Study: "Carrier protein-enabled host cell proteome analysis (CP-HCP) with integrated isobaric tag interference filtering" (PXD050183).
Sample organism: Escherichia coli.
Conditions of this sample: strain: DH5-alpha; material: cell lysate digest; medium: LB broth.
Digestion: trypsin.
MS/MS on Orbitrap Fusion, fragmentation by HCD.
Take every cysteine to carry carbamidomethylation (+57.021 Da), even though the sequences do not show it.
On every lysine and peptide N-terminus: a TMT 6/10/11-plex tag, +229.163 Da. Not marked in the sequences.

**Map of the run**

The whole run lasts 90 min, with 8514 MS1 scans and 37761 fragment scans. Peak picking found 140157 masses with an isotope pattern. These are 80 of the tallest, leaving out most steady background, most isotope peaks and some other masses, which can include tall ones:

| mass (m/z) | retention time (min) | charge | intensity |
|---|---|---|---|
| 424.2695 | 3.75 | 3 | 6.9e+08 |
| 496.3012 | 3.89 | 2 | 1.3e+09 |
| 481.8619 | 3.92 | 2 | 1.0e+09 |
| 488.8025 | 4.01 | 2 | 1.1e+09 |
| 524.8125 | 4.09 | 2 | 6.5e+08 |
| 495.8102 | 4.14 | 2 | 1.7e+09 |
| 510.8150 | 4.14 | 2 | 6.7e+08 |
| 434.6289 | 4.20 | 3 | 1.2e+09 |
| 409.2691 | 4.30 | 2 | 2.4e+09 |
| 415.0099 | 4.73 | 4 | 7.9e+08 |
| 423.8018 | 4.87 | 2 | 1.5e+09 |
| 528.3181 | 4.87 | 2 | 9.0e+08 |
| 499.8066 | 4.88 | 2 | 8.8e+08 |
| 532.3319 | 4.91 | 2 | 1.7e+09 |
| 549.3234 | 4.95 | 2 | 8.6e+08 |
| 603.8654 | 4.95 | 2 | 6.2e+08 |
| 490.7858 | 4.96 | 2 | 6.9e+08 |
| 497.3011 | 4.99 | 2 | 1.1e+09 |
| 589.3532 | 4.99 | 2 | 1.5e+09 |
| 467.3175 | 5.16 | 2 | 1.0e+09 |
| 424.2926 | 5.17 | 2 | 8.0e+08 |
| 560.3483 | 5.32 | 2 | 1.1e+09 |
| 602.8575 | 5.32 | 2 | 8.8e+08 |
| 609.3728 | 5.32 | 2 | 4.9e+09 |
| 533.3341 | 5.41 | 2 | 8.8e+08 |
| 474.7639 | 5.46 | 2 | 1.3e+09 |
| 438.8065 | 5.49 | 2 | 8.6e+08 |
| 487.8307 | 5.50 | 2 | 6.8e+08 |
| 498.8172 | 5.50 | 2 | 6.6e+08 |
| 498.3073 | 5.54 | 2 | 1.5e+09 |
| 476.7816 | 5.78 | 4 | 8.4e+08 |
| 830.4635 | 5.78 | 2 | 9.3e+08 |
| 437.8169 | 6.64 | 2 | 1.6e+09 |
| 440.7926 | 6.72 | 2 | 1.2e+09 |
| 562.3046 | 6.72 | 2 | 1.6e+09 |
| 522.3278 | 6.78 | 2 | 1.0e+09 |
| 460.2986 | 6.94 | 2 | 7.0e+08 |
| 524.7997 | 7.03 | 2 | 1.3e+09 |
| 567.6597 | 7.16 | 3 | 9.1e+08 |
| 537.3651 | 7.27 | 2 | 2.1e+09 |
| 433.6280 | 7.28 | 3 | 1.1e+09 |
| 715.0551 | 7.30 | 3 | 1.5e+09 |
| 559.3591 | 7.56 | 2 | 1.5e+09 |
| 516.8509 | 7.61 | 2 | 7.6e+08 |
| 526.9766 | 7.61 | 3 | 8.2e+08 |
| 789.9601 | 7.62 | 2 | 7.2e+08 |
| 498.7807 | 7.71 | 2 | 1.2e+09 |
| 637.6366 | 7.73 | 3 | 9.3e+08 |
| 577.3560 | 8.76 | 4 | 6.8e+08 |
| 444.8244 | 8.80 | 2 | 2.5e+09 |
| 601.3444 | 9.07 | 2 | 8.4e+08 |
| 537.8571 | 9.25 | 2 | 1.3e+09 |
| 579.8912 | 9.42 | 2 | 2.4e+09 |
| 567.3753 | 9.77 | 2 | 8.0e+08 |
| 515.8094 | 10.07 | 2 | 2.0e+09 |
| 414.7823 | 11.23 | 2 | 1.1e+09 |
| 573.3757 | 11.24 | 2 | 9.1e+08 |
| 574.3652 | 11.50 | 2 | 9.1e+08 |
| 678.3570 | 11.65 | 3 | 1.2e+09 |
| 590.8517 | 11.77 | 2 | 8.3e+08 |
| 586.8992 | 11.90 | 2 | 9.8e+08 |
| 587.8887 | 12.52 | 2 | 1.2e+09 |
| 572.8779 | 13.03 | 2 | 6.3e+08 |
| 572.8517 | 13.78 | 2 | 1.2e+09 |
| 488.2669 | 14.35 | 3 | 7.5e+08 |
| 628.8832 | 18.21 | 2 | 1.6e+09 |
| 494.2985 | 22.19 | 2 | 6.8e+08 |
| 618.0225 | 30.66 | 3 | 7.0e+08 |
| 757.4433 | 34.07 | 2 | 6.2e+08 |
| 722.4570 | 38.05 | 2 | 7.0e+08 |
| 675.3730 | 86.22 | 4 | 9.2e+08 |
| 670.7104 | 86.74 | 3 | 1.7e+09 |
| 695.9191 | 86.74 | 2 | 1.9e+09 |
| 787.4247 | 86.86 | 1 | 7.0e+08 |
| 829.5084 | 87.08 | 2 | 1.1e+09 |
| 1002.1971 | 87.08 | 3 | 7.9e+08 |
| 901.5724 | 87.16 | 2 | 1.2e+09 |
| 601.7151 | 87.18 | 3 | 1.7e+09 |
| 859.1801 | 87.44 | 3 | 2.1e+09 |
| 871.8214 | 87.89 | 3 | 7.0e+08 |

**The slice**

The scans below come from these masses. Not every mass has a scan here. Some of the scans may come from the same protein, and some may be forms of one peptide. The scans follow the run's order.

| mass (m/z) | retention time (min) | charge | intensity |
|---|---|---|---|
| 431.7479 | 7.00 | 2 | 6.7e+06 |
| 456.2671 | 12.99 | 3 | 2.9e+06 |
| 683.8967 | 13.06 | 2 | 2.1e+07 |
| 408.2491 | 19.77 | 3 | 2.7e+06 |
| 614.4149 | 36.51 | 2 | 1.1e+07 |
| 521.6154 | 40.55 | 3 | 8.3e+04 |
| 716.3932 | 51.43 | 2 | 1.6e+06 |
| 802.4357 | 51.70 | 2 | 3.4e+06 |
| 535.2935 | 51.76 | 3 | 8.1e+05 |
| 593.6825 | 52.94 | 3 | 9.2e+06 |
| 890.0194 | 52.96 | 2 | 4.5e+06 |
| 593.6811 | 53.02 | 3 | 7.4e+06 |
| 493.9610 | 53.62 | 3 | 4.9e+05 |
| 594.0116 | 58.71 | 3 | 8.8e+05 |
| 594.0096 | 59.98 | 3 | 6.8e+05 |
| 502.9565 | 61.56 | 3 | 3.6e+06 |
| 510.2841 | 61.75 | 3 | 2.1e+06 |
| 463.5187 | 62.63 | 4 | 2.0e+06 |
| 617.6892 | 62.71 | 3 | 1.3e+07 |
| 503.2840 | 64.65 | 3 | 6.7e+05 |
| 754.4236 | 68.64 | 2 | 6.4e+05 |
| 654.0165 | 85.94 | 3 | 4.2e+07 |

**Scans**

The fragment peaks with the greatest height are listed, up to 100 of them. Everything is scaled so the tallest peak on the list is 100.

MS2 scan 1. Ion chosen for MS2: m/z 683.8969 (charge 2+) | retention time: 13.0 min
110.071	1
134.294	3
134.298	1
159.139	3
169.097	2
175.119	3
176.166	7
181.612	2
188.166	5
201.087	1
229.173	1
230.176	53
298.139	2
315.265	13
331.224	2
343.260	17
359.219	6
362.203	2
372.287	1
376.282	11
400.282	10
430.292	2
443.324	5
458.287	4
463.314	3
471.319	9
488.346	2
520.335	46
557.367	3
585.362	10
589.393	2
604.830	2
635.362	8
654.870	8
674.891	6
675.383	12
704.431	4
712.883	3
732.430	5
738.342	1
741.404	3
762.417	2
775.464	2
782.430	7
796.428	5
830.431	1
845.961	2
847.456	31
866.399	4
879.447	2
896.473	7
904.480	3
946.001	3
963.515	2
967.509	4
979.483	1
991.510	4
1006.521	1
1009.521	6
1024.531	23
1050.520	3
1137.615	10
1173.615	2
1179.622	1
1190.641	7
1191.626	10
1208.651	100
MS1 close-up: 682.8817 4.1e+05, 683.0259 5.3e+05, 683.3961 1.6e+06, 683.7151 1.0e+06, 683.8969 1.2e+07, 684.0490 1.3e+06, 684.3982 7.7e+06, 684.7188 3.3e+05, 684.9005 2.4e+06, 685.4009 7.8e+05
Peak identities: 315.265 (a1), 343.260 (b1), 372.287 (a2), 376.282 (y1), 400.282 (b2), 443.324 (a3), 463.314 (y2), 471.319 (b3), 520.335 (y3), 557.367 (a4), 585.362 (b4), 635.362 (y4), 674.891 (prec-H2O^2), 675.383 (prec-NH3^2), 704.431 (a5), 732.430 (b5), 782.430 (y5), 830.431 (b6-NH3), 847.456 (b6), 879.447 (y6-NH3), 896.473 (y6), 904.480 (b7), 963.515 (a8), 967.509 (y7), 991.510 (b8), 1006.521 (y8-H2O), 1024.531 (y8)
Rank 1: LGANFDGSK, 0.99

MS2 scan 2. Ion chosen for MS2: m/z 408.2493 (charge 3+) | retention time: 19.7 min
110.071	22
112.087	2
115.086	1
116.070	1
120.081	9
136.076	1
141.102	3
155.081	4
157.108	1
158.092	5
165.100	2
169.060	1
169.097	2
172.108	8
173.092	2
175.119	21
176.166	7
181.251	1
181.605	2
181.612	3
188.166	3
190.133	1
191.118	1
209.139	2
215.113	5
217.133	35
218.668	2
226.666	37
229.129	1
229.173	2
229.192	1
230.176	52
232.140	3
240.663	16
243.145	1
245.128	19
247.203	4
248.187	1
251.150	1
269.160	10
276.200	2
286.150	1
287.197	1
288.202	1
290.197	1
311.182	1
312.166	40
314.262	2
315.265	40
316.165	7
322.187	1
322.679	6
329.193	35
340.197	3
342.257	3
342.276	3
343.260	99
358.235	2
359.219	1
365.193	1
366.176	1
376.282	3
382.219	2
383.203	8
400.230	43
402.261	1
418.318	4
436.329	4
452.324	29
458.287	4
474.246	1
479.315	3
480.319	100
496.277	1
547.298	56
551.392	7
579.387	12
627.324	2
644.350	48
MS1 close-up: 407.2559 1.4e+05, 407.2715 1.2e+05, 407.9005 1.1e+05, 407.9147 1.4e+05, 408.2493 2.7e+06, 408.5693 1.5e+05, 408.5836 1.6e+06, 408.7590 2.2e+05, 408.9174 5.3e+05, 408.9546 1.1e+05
Peak identities: 110.071 (imm H), 112.087 (imm R-NH3), 120.081 (imm F), 141.102 (internal AP-CO), 155.081 (internal PG), 157.108 (y1-H2O), 158.092 (y1-NH3), 165.100 (y3^2), 169.097 (internal AP), 175.119 (y1), 215.113 (y2-NH3), 217.133 (internal PF-CO), 232.140 (y2), 240.663 (b2^2), 245.128 (internal PF), 290.197 (b3^2), 311.182 (y3-H2O), 312.166 (y3-NH3), 316.165 (internal PFA), 322.679 (y6^2), 329.193 (y3), 382.219 (y4-H2O), 383.203 (y4-NH3), 400.230 (y4), 547.298 (y5), 579.387 (b3), 627.324 (y6-NH3), 644.350 (y6)
Rank 1: IHVPFAPGR, 0.99

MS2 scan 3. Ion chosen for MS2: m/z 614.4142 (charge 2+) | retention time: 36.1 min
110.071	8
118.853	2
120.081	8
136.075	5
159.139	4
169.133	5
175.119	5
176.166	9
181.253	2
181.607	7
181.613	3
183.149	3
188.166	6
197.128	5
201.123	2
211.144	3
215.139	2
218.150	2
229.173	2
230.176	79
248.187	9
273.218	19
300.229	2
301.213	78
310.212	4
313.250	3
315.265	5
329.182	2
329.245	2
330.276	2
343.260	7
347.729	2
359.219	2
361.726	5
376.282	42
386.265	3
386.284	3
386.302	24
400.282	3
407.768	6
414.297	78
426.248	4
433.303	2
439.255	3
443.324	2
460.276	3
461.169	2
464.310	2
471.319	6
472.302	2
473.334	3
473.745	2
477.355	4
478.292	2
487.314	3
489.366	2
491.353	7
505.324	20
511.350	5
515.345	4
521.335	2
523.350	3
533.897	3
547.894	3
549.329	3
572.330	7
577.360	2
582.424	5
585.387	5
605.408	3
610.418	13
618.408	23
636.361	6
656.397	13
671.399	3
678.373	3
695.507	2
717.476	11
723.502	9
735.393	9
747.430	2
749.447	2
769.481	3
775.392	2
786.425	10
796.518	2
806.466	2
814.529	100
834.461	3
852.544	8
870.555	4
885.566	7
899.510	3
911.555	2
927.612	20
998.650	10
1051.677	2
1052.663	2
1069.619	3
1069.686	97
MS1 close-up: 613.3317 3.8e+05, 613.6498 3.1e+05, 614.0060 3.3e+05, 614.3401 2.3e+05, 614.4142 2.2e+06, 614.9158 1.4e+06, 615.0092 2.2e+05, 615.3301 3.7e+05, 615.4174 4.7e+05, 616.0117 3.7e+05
Peak identities: 169.133 (internal PV-CO), 183.149 (internal LP-CO), 197.128 (internal PV), 211.144 (internal LP), 273.218 (a1), 301.213 (b1), 310.212 (internal LPV), 376.282 (y1), 386.302 (a2), 407.768 (y5^2), 414.297 (b2), 464.310 (y6^2), 487.314 (y2-H2O), 505.324 (y2), 511.350 (b3), 582.424 (a4), 605.408 (prec-H2O^2), 610.418 (b4), 618.408 (y3), 695.507 (a5), 717.476 (y4), 723.502 (b5), 796.518 (y5-H2O), 814.529 (y5), 852.544 (b6), 927.612 (y6)
Rank 1: ALPVLEK, 0.98

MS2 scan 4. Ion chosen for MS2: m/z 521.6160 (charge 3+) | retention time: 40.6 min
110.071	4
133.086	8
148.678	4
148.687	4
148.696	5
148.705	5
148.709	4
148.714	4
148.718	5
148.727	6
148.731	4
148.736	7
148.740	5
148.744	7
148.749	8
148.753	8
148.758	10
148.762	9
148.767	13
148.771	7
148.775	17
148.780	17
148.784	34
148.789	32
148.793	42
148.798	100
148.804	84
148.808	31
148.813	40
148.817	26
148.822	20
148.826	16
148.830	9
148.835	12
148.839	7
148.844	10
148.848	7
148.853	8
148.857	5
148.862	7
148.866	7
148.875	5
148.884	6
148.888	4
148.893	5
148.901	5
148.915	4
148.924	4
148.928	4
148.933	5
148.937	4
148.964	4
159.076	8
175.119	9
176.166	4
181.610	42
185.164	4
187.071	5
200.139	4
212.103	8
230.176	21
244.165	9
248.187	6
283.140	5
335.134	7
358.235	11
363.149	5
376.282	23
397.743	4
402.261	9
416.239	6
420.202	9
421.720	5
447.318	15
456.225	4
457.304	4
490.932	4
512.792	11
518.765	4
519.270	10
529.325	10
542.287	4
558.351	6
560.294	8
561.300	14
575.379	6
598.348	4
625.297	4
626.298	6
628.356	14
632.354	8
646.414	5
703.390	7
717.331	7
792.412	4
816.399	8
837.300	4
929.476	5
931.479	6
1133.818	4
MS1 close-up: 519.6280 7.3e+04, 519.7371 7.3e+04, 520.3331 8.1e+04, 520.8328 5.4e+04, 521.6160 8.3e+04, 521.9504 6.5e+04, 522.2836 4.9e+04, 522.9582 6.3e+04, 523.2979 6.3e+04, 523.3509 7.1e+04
Peak identities: 175.119 (y1), 420.202 (y4), 519.270 (y5), 628.356 (b4), 632.354 (y6), 703.390 (y7), 931.479 (b7)
Rank 1: TAPEMTALVGGMR, 0.80

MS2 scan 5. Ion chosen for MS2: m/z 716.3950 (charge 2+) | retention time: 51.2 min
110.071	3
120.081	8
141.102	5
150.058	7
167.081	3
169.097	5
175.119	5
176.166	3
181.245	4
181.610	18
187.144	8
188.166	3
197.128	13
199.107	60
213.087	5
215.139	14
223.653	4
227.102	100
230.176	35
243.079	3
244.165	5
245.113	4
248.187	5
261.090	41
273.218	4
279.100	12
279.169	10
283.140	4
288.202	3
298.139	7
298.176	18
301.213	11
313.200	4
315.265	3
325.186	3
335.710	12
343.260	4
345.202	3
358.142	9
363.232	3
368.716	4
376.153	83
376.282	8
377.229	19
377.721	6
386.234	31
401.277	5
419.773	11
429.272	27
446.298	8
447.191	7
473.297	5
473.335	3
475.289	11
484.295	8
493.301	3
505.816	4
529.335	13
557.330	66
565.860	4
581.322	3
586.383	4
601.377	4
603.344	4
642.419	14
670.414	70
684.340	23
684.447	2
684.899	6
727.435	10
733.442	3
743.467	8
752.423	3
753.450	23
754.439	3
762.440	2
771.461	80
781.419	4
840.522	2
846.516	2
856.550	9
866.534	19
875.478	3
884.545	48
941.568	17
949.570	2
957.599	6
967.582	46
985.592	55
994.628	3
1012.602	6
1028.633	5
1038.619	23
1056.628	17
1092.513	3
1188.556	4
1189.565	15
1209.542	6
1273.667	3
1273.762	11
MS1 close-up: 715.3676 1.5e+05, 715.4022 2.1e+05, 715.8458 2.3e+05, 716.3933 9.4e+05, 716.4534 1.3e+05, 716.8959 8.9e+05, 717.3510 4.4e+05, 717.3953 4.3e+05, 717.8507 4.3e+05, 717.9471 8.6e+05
Peak identities: 141.102 (internal AP-CO), 150.058 (y1), 169.097 (internal AP), 187.144 (internal LT-CO), 197.128 (internal LT-H2O), 199.107 (internal PE-CO), 215.139 (internal LT), 227.102 (internal PE), 261.090 (y2-H2O), 279.100 (y2), 298.139 (internal APE), 301.213 (b1), 358.142 (y3-H2O), 376.153 (y3), 401.277 (a2), 429.272 (b2), 447.191 (y4), 529.335 (a3), 557.330 (b3), 642.419 (a4), 670.414 (b4), 743.467 (a5), 753.450 (b5-H2O), 754.439 (b5-NH3), 771.461 (b5), 856.550 (a6), 866.534 (b6-H2O), 884.545 (b6), 957.599 (a7), 967.582 (b7-H2O), 985.592 (b7), 1028.633 (a8), 1038.619 (b8-H2O), 1056.628 (b8)
Rank 1: AQQLTLTAPEM, 0.99

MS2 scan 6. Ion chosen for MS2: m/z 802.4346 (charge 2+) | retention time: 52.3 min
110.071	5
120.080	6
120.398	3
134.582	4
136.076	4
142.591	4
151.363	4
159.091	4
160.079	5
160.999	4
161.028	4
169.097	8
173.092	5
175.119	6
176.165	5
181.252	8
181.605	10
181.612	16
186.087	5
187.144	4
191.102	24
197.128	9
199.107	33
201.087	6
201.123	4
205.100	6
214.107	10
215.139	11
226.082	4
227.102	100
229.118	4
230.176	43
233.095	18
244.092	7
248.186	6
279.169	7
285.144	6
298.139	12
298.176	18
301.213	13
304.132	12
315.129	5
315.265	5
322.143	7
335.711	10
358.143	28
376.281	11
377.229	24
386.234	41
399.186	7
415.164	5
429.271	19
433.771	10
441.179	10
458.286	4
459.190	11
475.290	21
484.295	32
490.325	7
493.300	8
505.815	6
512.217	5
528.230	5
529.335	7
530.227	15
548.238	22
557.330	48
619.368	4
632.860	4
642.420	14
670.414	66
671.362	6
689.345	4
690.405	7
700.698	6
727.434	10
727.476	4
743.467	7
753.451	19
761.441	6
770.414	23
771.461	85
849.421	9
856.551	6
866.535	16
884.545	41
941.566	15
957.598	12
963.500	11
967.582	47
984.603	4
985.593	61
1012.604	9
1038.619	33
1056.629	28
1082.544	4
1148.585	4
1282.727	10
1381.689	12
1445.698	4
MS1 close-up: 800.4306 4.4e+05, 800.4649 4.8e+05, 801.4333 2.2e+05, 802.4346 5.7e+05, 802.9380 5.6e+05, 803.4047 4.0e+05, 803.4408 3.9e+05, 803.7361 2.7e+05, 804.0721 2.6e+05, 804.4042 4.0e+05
Relative to scan 5, the neutral mass is about 172.08 Da heavier. The peaks in common include scan 5's b1, b2, b3, b4, b5, b6, b7 and b8. Shifted by that mass: scan 5's y1 to 322.143 (y3 here), y3 to 548.238 (y5 here).
Peak identities: 169.097 (internal AP), 173.092 (y2-H2O), 187.144 (internal LT-CO), 191.102 (y2), 197.128 (internal LT-H2O), 199.107 (internal PE-CO), 205.100 (internal MT-CO), 215.139 (internal LT), 227.102 (internal PE), 233.095 (internal MT), 298.139 (internal APE), 301.213 (b1), 304.132 (y3-H2O), 322.143 (y3), 358.143 (internal PEM), 399.186 (internal TAPE), 429.271 (b2), 459.190 (internal PEMT), 529.335 (a3), 530.227 (y5-H2O), 548.238 (y5), 557.330 (b3), 642.420 (a4), 670.414 (b4), 743.467 (a5), 753.451 (b5-H2O), 771.461 (b5), 856.551 (a6), 866.535 (b6-H2O), 884.545 (b6), 957.598 (a7), 967.582 (b7-H2O), 985.593 (b7), 1038.619 (b8-H2O), 1056.629 (b8), 1282.727 (b10)
Rank 1: AQQLTLTAPEMTA, 0.99

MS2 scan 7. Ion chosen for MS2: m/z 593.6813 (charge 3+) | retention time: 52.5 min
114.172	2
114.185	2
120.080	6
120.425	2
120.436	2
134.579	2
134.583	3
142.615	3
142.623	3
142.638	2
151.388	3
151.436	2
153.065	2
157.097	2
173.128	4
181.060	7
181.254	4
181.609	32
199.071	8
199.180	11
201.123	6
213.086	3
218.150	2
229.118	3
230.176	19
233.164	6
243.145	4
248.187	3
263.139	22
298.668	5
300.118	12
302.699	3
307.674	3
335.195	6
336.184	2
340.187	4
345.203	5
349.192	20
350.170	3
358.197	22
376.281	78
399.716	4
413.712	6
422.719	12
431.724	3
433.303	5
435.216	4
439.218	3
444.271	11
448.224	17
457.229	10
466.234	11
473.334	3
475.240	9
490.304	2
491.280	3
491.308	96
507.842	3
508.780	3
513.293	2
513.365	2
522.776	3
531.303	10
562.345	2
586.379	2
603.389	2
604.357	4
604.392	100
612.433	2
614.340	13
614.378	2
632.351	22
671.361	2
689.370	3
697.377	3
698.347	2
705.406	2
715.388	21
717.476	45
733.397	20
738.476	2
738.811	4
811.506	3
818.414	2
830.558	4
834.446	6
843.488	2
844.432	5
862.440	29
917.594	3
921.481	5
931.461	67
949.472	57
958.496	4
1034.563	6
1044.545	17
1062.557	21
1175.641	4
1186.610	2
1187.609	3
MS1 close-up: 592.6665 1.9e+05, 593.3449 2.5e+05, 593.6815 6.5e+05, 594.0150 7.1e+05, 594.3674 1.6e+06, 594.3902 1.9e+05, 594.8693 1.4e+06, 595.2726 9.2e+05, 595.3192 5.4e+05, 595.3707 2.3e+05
Peak identities: 173.128 (internal SL-CO), 201.123 (internal SL), 229.118 (internal ID), 302.699 (y3^2), 345.203 (b1), 376.281 (y1), 444.271 (b2), 491.308 (y2), 513.293 (b3-H2O), 531.303 (b3), 586.379 (y3-H2O), 604.357 (a4), 604.392 (y3), 614.340 (b4-H2O), 632.351 (b4), 705.406 (a5), 715.388 (b5-H2O), 717.476 (y4), 733.397 (b5), 830.558 (y5), 834.446 (a6), 844.432 (b6-H2O), 862.440 (b6), 917.594 (y6), 921.481 (a7), 931.461 (b7-H2O), 949.472 (b7), 1034.563 (a8), 1044.545 (b8-H2O), 1062.557 (b8), 1175.641 (b9)
Rank 1: DVSTTESLLIDK, 0.99

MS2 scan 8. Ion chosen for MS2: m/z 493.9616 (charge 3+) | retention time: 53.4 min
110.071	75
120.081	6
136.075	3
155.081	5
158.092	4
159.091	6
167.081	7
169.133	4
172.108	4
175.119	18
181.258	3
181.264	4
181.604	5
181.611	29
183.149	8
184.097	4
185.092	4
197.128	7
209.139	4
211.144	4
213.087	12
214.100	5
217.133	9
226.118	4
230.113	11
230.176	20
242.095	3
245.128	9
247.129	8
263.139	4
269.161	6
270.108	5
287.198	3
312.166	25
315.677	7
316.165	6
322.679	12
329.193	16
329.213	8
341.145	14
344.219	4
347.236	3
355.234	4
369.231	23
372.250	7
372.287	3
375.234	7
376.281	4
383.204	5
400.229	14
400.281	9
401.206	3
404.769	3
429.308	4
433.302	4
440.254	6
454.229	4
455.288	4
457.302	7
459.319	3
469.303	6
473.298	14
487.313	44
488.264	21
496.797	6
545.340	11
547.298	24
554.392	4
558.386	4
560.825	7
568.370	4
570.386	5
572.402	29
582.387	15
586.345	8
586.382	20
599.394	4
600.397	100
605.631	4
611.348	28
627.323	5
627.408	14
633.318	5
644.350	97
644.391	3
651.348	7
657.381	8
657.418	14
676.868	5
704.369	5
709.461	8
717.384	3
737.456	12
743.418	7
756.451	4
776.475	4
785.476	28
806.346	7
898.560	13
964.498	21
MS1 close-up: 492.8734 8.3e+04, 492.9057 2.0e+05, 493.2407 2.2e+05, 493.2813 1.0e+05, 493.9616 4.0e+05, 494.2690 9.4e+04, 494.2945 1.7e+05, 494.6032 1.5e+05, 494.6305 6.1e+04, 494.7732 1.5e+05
Relative to scan 2, the neutral mass is about 257.14 Da heavier. Recurring here: that scan's y1, y3, y4, y5, y6 and y6^2. Moved by the same mass, divided by the ion's charge: scan 2's b2^2 to 369.231 (b5^2 here).
Peak identities: 110.071 (imm H), 120.081 (imm F), 155.081 (internal PG), 158.092 (y1-NH3), 169.133 (internal VP-CO), 175.119 (y1), 197.128 (internal VP), 217.133 (internal PF-CO), 226.118 (internal APG), 245.128 (internal PF), 312.166 (y3-NH3), 316.165 (internal PFA), 322.679 (y6^2), 329.193 (y3), 369.231 (b5^2), 383.204 (y4-NH3), 400.229 (y4), 547.298 (y5), 582.387 (b4-H2O), 600.397 (b4), 627.323 (y6-NH3), 644.350 (y6), 737.456 (b5), 743.418 (y7)
Rank 1: GLSIHVPFAPGR, 0.99

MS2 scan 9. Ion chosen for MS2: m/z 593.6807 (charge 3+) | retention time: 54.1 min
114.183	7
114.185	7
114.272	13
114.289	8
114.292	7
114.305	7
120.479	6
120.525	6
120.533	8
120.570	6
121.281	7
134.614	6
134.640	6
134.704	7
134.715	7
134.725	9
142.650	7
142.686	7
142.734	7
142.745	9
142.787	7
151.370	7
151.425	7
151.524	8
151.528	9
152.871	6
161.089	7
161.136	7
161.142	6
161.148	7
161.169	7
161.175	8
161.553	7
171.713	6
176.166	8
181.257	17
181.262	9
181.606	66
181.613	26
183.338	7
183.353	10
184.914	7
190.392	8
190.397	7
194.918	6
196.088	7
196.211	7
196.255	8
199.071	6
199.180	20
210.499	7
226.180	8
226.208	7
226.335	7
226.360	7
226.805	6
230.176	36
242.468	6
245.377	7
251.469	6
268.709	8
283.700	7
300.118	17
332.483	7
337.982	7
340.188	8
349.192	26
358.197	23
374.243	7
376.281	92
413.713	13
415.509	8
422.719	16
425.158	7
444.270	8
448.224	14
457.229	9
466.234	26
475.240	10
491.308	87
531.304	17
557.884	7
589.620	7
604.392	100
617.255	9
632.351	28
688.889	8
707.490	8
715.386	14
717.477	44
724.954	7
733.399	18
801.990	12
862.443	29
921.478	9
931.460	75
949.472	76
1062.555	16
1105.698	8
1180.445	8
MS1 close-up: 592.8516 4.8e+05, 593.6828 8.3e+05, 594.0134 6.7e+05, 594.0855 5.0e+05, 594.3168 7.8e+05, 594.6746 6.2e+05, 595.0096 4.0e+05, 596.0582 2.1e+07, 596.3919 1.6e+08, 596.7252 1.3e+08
Same precursor as scan 7, but 2 min later. Shared peaks include that scan's b5, b6, b7, b8, y1, y2, y3 and y4.
Peak identities: 376.281 (y1), 444.270 (b2), 491.308 (y2), 531.304 (b3), 604.392 (y3), 632.351 (b4), 715.386 (b5-H2O), 717.477 (y4), 733.399 (b5), 862.443 (b6), 921.478 (a7), 931.460 (b7-H2O), 949.472 (b7), 1062.555 (b8)
Rank 1: DVSTTESLLIDK, 0.99

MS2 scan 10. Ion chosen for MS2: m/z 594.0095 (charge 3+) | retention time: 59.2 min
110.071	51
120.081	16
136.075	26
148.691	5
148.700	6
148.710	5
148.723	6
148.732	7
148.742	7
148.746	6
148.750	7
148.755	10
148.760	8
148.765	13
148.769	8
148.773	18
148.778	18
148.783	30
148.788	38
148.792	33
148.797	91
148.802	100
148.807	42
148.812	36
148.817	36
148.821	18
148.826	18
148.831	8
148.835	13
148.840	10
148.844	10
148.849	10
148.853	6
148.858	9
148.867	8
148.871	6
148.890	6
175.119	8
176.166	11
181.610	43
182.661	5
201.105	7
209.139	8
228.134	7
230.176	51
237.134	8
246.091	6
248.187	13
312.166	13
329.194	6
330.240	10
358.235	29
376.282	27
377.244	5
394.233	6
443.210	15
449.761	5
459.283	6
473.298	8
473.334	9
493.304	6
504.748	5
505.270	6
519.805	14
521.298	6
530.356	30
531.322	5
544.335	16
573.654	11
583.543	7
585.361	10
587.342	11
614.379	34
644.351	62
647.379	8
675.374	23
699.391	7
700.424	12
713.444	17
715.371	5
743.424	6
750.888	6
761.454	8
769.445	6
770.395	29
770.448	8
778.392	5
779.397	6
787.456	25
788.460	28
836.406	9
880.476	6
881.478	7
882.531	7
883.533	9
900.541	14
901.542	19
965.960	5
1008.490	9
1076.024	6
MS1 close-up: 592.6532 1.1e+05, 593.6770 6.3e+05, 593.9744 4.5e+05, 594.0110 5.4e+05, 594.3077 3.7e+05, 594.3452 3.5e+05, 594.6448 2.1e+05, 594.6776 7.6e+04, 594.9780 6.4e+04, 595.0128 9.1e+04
Compared with scan 8, this peptide measures about 300.14 Da heavier. Recurring here: that scan's y1, y3, y6 and y7. Shifted by that mass: scan 8's b4 to 900.541 (b8 here).
Peak identities: 110.071 (imm H), 120.081 (imm F), 175.119 (y1), 312.166 (y3-NH3), 329.194 (y3), 459.283 (b3), 587.342 (b5), 644.351 (y6), 700.424 (b6), 743.424 (y7), 769.445 (b7-H2O), 787.456 (b7), 880.476 (y8), 882.531 (b8-H2O), 900.541 (b8)
Rank 1: ASAAGLSIHVPFAPGR, 0.90

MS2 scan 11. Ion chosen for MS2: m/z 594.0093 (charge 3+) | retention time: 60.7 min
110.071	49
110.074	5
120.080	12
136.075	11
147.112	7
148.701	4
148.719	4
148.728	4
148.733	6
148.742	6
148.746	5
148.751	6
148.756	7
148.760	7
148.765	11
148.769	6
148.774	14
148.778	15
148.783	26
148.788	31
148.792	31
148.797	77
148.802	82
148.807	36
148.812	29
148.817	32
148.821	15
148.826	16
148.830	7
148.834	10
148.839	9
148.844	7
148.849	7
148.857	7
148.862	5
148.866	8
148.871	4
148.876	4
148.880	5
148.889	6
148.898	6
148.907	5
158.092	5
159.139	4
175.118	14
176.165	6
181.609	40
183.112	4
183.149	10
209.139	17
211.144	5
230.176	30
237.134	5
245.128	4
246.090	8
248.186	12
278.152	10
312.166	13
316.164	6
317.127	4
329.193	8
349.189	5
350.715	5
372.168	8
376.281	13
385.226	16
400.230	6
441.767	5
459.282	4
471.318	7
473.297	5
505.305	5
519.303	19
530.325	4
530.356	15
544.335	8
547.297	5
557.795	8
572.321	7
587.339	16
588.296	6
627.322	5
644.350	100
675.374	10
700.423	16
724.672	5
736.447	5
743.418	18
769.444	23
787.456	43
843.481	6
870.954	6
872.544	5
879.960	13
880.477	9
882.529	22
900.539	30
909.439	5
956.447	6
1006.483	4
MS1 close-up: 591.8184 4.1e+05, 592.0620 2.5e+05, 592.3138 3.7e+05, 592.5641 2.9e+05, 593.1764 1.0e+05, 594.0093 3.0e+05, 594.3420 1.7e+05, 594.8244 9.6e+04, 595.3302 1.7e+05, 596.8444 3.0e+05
Same precursor as scan 10, but 2 min later. The peaks in common include scan 10's b6, b7, b8, y1, y3, y6, y7 and y8.
Peak identities: 110.071 (imm H), 120.080 (imm F), 158.092 (y1-NH3), 175.118 (y1), 312.166 (y3-NH3), 316.164 (internal PFA), 329.193 (y3), 400.230 (y4), 459.282 (b3), 519.303 (b9^2), 547.297 (y5), 587.339 (b5), 627.322 (y6-NH3), 644.350 (y6), 700.423 (b6), 743.418 (y7), 769.444 (b7-H2O), 787.456 (b7), 872.544 (a8), 880.477 (y8), 882.529 (b8-H2O), 900.539 (b8)
Rank 1: ASAAGLSIHVPFAPGR, 0.99

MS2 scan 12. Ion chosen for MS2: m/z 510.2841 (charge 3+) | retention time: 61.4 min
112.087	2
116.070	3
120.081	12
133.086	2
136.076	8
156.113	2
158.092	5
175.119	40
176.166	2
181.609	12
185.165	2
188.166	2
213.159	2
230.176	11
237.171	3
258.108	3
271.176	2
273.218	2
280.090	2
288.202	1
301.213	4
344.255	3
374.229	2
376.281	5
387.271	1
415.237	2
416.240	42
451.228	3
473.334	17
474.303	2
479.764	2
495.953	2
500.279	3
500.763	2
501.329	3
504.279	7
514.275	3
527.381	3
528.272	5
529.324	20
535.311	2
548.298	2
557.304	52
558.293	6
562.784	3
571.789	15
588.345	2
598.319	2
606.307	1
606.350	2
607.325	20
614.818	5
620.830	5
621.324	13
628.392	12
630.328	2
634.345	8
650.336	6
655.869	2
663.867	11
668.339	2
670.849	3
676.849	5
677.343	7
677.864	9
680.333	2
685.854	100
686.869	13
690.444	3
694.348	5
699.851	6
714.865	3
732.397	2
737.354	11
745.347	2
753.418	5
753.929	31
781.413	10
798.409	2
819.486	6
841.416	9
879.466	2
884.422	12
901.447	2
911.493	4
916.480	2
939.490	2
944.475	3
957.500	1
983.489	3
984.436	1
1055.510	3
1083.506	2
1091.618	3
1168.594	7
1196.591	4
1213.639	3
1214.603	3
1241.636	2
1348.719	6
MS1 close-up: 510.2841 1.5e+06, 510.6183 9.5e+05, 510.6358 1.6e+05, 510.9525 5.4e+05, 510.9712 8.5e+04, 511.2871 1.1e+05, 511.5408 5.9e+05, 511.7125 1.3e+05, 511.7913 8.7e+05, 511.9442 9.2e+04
Peak identities: none made
Rank 1: no reliable match

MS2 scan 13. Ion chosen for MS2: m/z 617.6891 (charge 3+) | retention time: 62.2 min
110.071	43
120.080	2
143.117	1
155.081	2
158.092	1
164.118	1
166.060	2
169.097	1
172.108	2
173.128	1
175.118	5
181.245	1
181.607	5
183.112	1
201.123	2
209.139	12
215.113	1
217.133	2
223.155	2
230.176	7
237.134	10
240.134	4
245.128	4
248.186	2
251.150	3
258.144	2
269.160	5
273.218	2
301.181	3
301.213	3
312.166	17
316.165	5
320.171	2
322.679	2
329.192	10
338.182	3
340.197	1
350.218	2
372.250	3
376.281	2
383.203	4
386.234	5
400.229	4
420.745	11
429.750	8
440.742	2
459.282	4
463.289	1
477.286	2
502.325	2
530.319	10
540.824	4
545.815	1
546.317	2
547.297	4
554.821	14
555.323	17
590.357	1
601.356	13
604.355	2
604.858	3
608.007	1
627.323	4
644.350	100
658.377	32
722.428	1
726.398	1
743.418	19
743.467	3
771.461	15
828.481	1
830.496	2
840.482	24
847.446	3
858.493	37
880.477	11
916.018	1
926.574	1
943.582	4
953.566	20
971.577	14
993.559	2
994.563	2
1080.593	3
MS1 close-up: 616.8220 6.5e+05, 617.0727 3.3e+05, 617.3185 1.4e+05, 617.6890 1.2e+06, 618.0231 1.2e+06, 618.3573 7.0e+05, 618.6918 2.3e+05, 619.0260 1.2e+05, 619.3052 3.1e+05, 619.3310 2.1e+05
Relative to scan 10, the neutral mass is about 71.04 Da heavier. Recurring here: that scan's y1, y3, y6, y7 and y8. Shifted by that mass: scan 10's b3 to 530.319 (b4 here), b5 to 658.377 (b6 here), b6 to 771.461 (b7 here), b7 to 858.493 (b8 here), b8 to 971.577 (b9 here).
Peak identities: 110.071 (imm H), 120.080 (imm F), 155.081 (internal PG), 158.092 (y1-NH3), 169.097 (internal AP), 173.128 (internal LS-CO), 175.118 (y1), 183.112 (internal LS-H2O), 201.123 (internal LS), 209.139 (internal HV-CO), 215.113 (y2-NH3), 217.133 (internal PF-CO), 223.155 (internal IH-CO), 237.134 (internal HV), 240.134 (internal GLS-H2O), 245.128 (internal PF), 251.150 (internal IH), 258.144 (internal GLS), 301.213 (b1), 312.166 (y3-NH3), 316.165 (internal PFA), 320.171 (internal SIH-H2O), 322.679 (y6^2), 329.192 (y3), 338.182 (internal SIH), 350.218 (internal IHV), 372.250 (b2), 383.203 (y4-NH3), 400.229 (y4), 440.742 (y8^2), 459.282 (b3), 530.319 (b4), 545.815 (b10-H2O^2), 547.297 (y5), 554.821 (b10^2), 555.323 (b10^2 13C), 601.356 (b5), 604.355 (b11^2), 604.858 (b11^2 13C), 627.323 (y6-NH3), 644.350 (y6), 658.377 (b6), 726.398 (y7-NH3), 743.418 (y7), 743.467 (a7), 771.461 (b7), 830.496 (a8), 840.482 (b8-H2O), 858.493 (b8), 880.477 (y8), 943.582 (a9), 953.566 (b9-H2O), 971.577 (b9), 993.559 (y9), 1080.593 (y10)
Rank 1: AASAAGLSIHVPFAPGR, 0.99

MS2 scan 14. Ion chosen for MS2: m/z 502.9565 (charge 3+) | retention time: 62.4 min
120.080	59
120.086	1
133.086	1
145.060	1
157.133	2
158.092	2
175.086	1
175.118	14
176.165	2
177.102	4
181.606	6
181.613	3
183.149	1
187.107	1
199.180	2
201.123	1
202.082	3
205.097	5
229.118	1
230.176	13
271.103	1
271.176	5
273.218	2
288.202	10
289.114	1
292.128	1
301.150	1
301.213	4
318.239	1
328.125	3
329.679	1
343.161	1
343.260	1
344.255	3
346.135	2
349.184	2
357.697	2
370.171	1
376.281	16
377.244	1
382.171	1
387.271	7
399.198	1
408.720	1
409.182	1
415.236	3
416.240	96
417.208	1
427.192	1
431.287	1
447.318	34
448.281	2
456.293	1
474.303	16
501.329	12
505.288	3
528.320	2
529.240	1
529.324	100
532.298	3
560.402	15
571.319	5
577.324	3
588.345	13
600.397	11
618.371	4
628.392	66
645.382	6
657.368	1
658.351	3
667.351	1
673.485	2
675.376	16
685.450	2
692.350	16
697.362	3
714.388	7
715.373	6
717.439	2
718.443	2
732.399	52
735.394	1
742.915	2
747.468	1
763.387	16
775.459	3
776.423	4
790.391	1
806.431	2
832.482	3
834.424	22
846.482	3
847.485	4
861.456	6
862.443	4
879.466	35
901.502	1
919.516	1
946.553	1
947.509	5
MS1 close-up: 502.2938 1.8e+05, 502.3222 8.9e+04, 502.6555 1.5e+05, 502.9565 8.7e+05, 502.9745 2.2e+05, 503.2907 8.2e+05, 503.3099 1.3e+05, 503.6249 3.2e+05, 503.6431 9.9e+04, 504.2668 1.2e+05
Peak identities: 120.080 (imm F), 145.060 (internal GS), 158.092 (y1-NH3), 175.118 (y1), 177.102 (internal FG-CO), 187.107 (internal SV), 201.123 (internal DL-CO), 202.082 (internal SN), 205.097 (internal FG), 229.118 (internal DL), 271.103 (internal SNS-H2O), 271.176 (y2-NH3), 288.202 (y2), 289.114 (internal SNS), 292.128 (internal FGS), 301.150 (internal NSV), 329.679 (y6-NH3^2), 346.135 (internal GSNS), 357.697 (y7-H2O^2), 387.271 (y3), 456.293 (y4-H2O), 474.303 (y4), 571.319 (y5-NH3), 588.345 (y5), 628.392 (b4), 657.368 (y6-H2O), 658.351 (y6-NH3), 675.376 (y6), 714.388 (y7-H2O), 715.373 (y7-NH3), 732.399 (y7), 775.459 (b5), 832.482 (b6), 861.456 (y8-H2O), 862.443 (y8-NH3), 879.466 (y8), 901.502 (b7-H2O), 919.516 (b7)
Rank 1: ADLVFGSNSVLR, 0.99

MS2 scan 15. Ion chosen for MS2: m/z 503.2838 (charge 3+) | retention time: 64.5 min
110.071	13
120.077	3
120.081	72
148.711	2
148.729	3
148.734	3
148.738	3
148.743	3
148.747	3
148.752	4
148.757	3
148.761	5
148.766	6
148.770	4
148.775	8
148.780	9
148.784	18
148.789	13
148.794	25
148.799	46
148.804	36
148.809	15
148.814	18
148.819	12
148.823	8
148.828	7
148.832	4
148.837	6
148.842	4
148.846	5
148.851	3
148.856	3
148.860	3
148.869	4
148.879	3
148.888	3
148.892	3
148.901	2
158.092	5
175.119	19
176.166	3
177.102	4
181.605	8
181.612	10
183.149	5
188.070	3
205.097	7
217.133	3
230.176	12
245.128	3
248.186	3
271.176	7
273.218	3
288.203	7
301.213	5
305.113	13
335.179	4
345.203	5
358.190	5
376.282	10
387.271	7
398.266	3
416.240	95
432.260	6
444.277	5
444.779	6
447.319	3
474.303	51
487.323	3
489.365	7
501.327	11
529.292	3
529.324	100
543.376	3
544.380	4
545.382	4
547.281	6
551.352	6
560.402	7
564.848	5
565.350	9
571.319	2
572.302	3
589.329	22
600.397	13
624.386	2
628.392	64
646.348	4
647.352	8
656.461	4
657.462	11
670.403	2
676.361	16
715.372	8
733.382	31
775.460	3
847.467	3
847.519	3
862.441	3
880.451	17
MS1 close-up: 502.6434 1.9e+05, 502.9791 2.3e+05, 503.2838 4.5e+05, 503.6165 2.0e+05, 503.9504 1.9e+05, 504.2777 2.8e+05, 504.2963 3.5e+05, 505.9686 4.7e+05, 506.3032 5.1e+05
Relative to scan 14, the neutral mass is about 0.98 Da heavier. The peaks in common include that scan's b4, b5, y1, y2, y3 and y4. Shifted by that mass: that scan's y5 to 589.329, y6 to 676.361, y7 to 733.382, y8 to 880.451.
Peak identities: 120.081 (imm F), 158.092 (y1-NH3), 175.119 (y1), 177.102 (internal FG-CO), 205.097 (internal FG), 271.176 (y2-NH3), 288.203 (y2), 358.190 (y7-H2O^2), 387.271 (y3), 474.303 (y4), 501.327 (a3), 571.319 (y5-H2O), 572.302 (y5-NH3), 589.329 (y5), 628.392 (b4), 676.361 (y6), 715.372 (y7-H2O), 733.382 (y7), 775.460 (b5), 862.441 (y8-H2O), 880.451 (y8)
Rank 1: ADLVFGSN[Deamidated]SVLR, 0.99

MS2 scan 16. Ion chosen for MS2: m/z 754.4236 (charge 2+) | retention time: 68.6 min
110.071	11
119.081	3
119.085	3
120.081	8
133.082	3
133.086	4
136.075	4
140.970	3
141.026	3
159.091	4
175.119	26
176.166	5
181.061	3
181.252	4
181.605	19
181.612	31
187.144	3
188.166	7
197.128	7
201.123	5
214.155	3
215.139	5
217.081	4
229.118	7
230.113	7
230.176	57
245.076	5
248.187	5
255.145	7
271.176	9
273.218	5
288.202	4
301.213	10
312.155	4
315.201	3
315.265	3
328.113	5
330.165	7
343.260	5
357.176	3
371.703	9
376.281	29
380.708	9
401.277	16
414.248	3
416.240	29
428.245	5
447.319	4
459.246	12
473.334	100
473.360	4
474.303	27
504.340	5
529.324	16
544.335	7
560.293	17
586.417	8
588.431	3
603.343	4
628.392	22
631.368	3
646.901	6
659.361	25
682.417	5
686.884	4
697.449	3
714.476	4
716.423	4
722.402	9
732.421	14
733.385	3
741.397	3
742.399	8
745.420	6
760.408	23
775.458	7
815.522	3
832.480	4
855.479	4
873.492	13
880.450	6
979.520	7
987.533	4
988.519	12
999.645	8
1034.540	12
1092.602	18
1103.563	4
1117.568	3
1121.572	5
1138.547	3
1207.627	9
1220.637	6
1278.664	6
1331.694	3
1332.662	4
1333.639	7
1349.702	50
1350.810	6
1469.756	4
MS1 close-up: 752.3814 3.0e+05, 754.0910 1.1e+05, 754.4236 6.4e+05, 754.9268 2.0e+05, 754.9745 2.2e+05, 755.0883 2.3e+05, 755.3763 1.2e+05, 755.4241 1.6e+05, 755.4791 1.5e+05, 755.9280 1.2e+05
Same neutral mass as scan 15, at another charge, but 4 min later. Recurring here: scan 15's b4, b5, y1, y2, y4, y7 and y8.
Peak identities: 120.081 (imm F), 175.119 (y1), 271.176 (y2-NH3), 288.202 (y2), 301.213 (b1), 330.165 (y6-NH3^2), 416.240 (b2), 474.303 (y4), 529.324 (b3), 628.392 (b4), 733.385 (y7), 745.420 (prec-H2O^2), 775.458 (b5), 832.480 (b6), 880.450 (y8), 979.520 (y9), 1034.540 (b8), 1092.602 (y10), 1103.563 (b9-H2O), 1121.572 (b9), 1207.627 (y11), 1220.637 (b10)
Rank 1: ADLVFGSN[Deamidated]SVLR, 0.99

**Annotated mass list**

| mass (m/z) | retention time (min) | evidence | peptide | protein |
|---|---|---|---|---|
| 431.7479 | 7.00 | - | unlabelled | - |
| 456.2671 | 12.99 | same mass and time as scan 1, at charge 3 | LGANFDGSK | katG1 (or a close relative) |
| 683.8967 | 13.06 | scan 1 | LGANFDGSK | katG1 (or a close relative) |
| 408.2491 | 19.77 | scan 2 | IHVPFAPGR | katG1 (or a close relative) |
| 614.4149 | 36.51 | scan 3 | ALPVLEK | katG1 (or a close relative) |
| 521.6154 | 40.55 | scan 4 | TAPEMTALVGGMR (uncertain) | katG1 (or a close relative), if the peptide is right |
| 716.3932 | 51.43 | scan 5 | AQQLTLTAPEM | katG1 (or a close relative) |
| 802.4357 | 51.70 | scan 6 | AQQLTLTAPEMTA | katG1 (or a close relative) |
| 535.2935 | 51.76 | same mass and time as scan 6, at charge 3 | AQQLTLTAPEMTA | katG1 (or a close relative) |
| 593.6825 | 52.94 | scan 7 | DVSTTESLLIDK | katG1 (or a close relative) |
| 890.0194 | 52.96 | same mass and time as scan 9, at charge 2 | DVSTTESLLIDK | katG1 (or a close relative) |
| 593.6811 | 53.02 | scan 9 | DVSTTESLLIDK | katG1 (or a close relative) |
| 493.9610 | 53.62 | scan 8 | GLSIHVPFAPGR | katG1 (or a close relative) |
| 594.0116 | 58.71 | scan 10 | ASAAGLSIHVPFAPGR | katG1 (or a close relative) |
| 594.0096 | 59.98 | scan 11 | ASAAGLSIHVPFAPGR | katG1 (or a close relative) |
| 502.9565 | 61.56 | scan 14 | ADLVFGSNSVLR | katG1 (or a close relative) |
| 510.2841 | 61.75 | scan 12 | unlabelled | - |
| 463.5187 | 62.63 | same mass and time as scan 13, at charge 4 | AASAAGLSIHVPFAPGR | katG1 (or a close relative) |
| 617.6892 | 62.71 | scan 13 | AASAAGLSIHVPFAPGR | katG1 (or a close relative) |
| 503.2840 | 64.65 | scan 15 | ADLVFGSN[Deamidated]SVLR | katG1 (or a close relative) |
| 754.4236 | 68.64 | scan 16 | ADLVFGSN[Deamidated]SVLR | katG1 (or a close relative) |
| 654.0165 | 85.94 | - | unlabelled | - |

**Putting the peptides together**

- Scans 1, 2, 3, 5, 6, 7, 8, 9, 10, 11, 13, 14, 15 and 16: 10 peptides of Catalase-peroxidase 1 (katG1, Q7A978). These scans cover residues 509-515, 540-556, 587-611, 619-627 and 680-691 of its 726 residues. Each could also come from a close relative. Scan 4 may belong here too.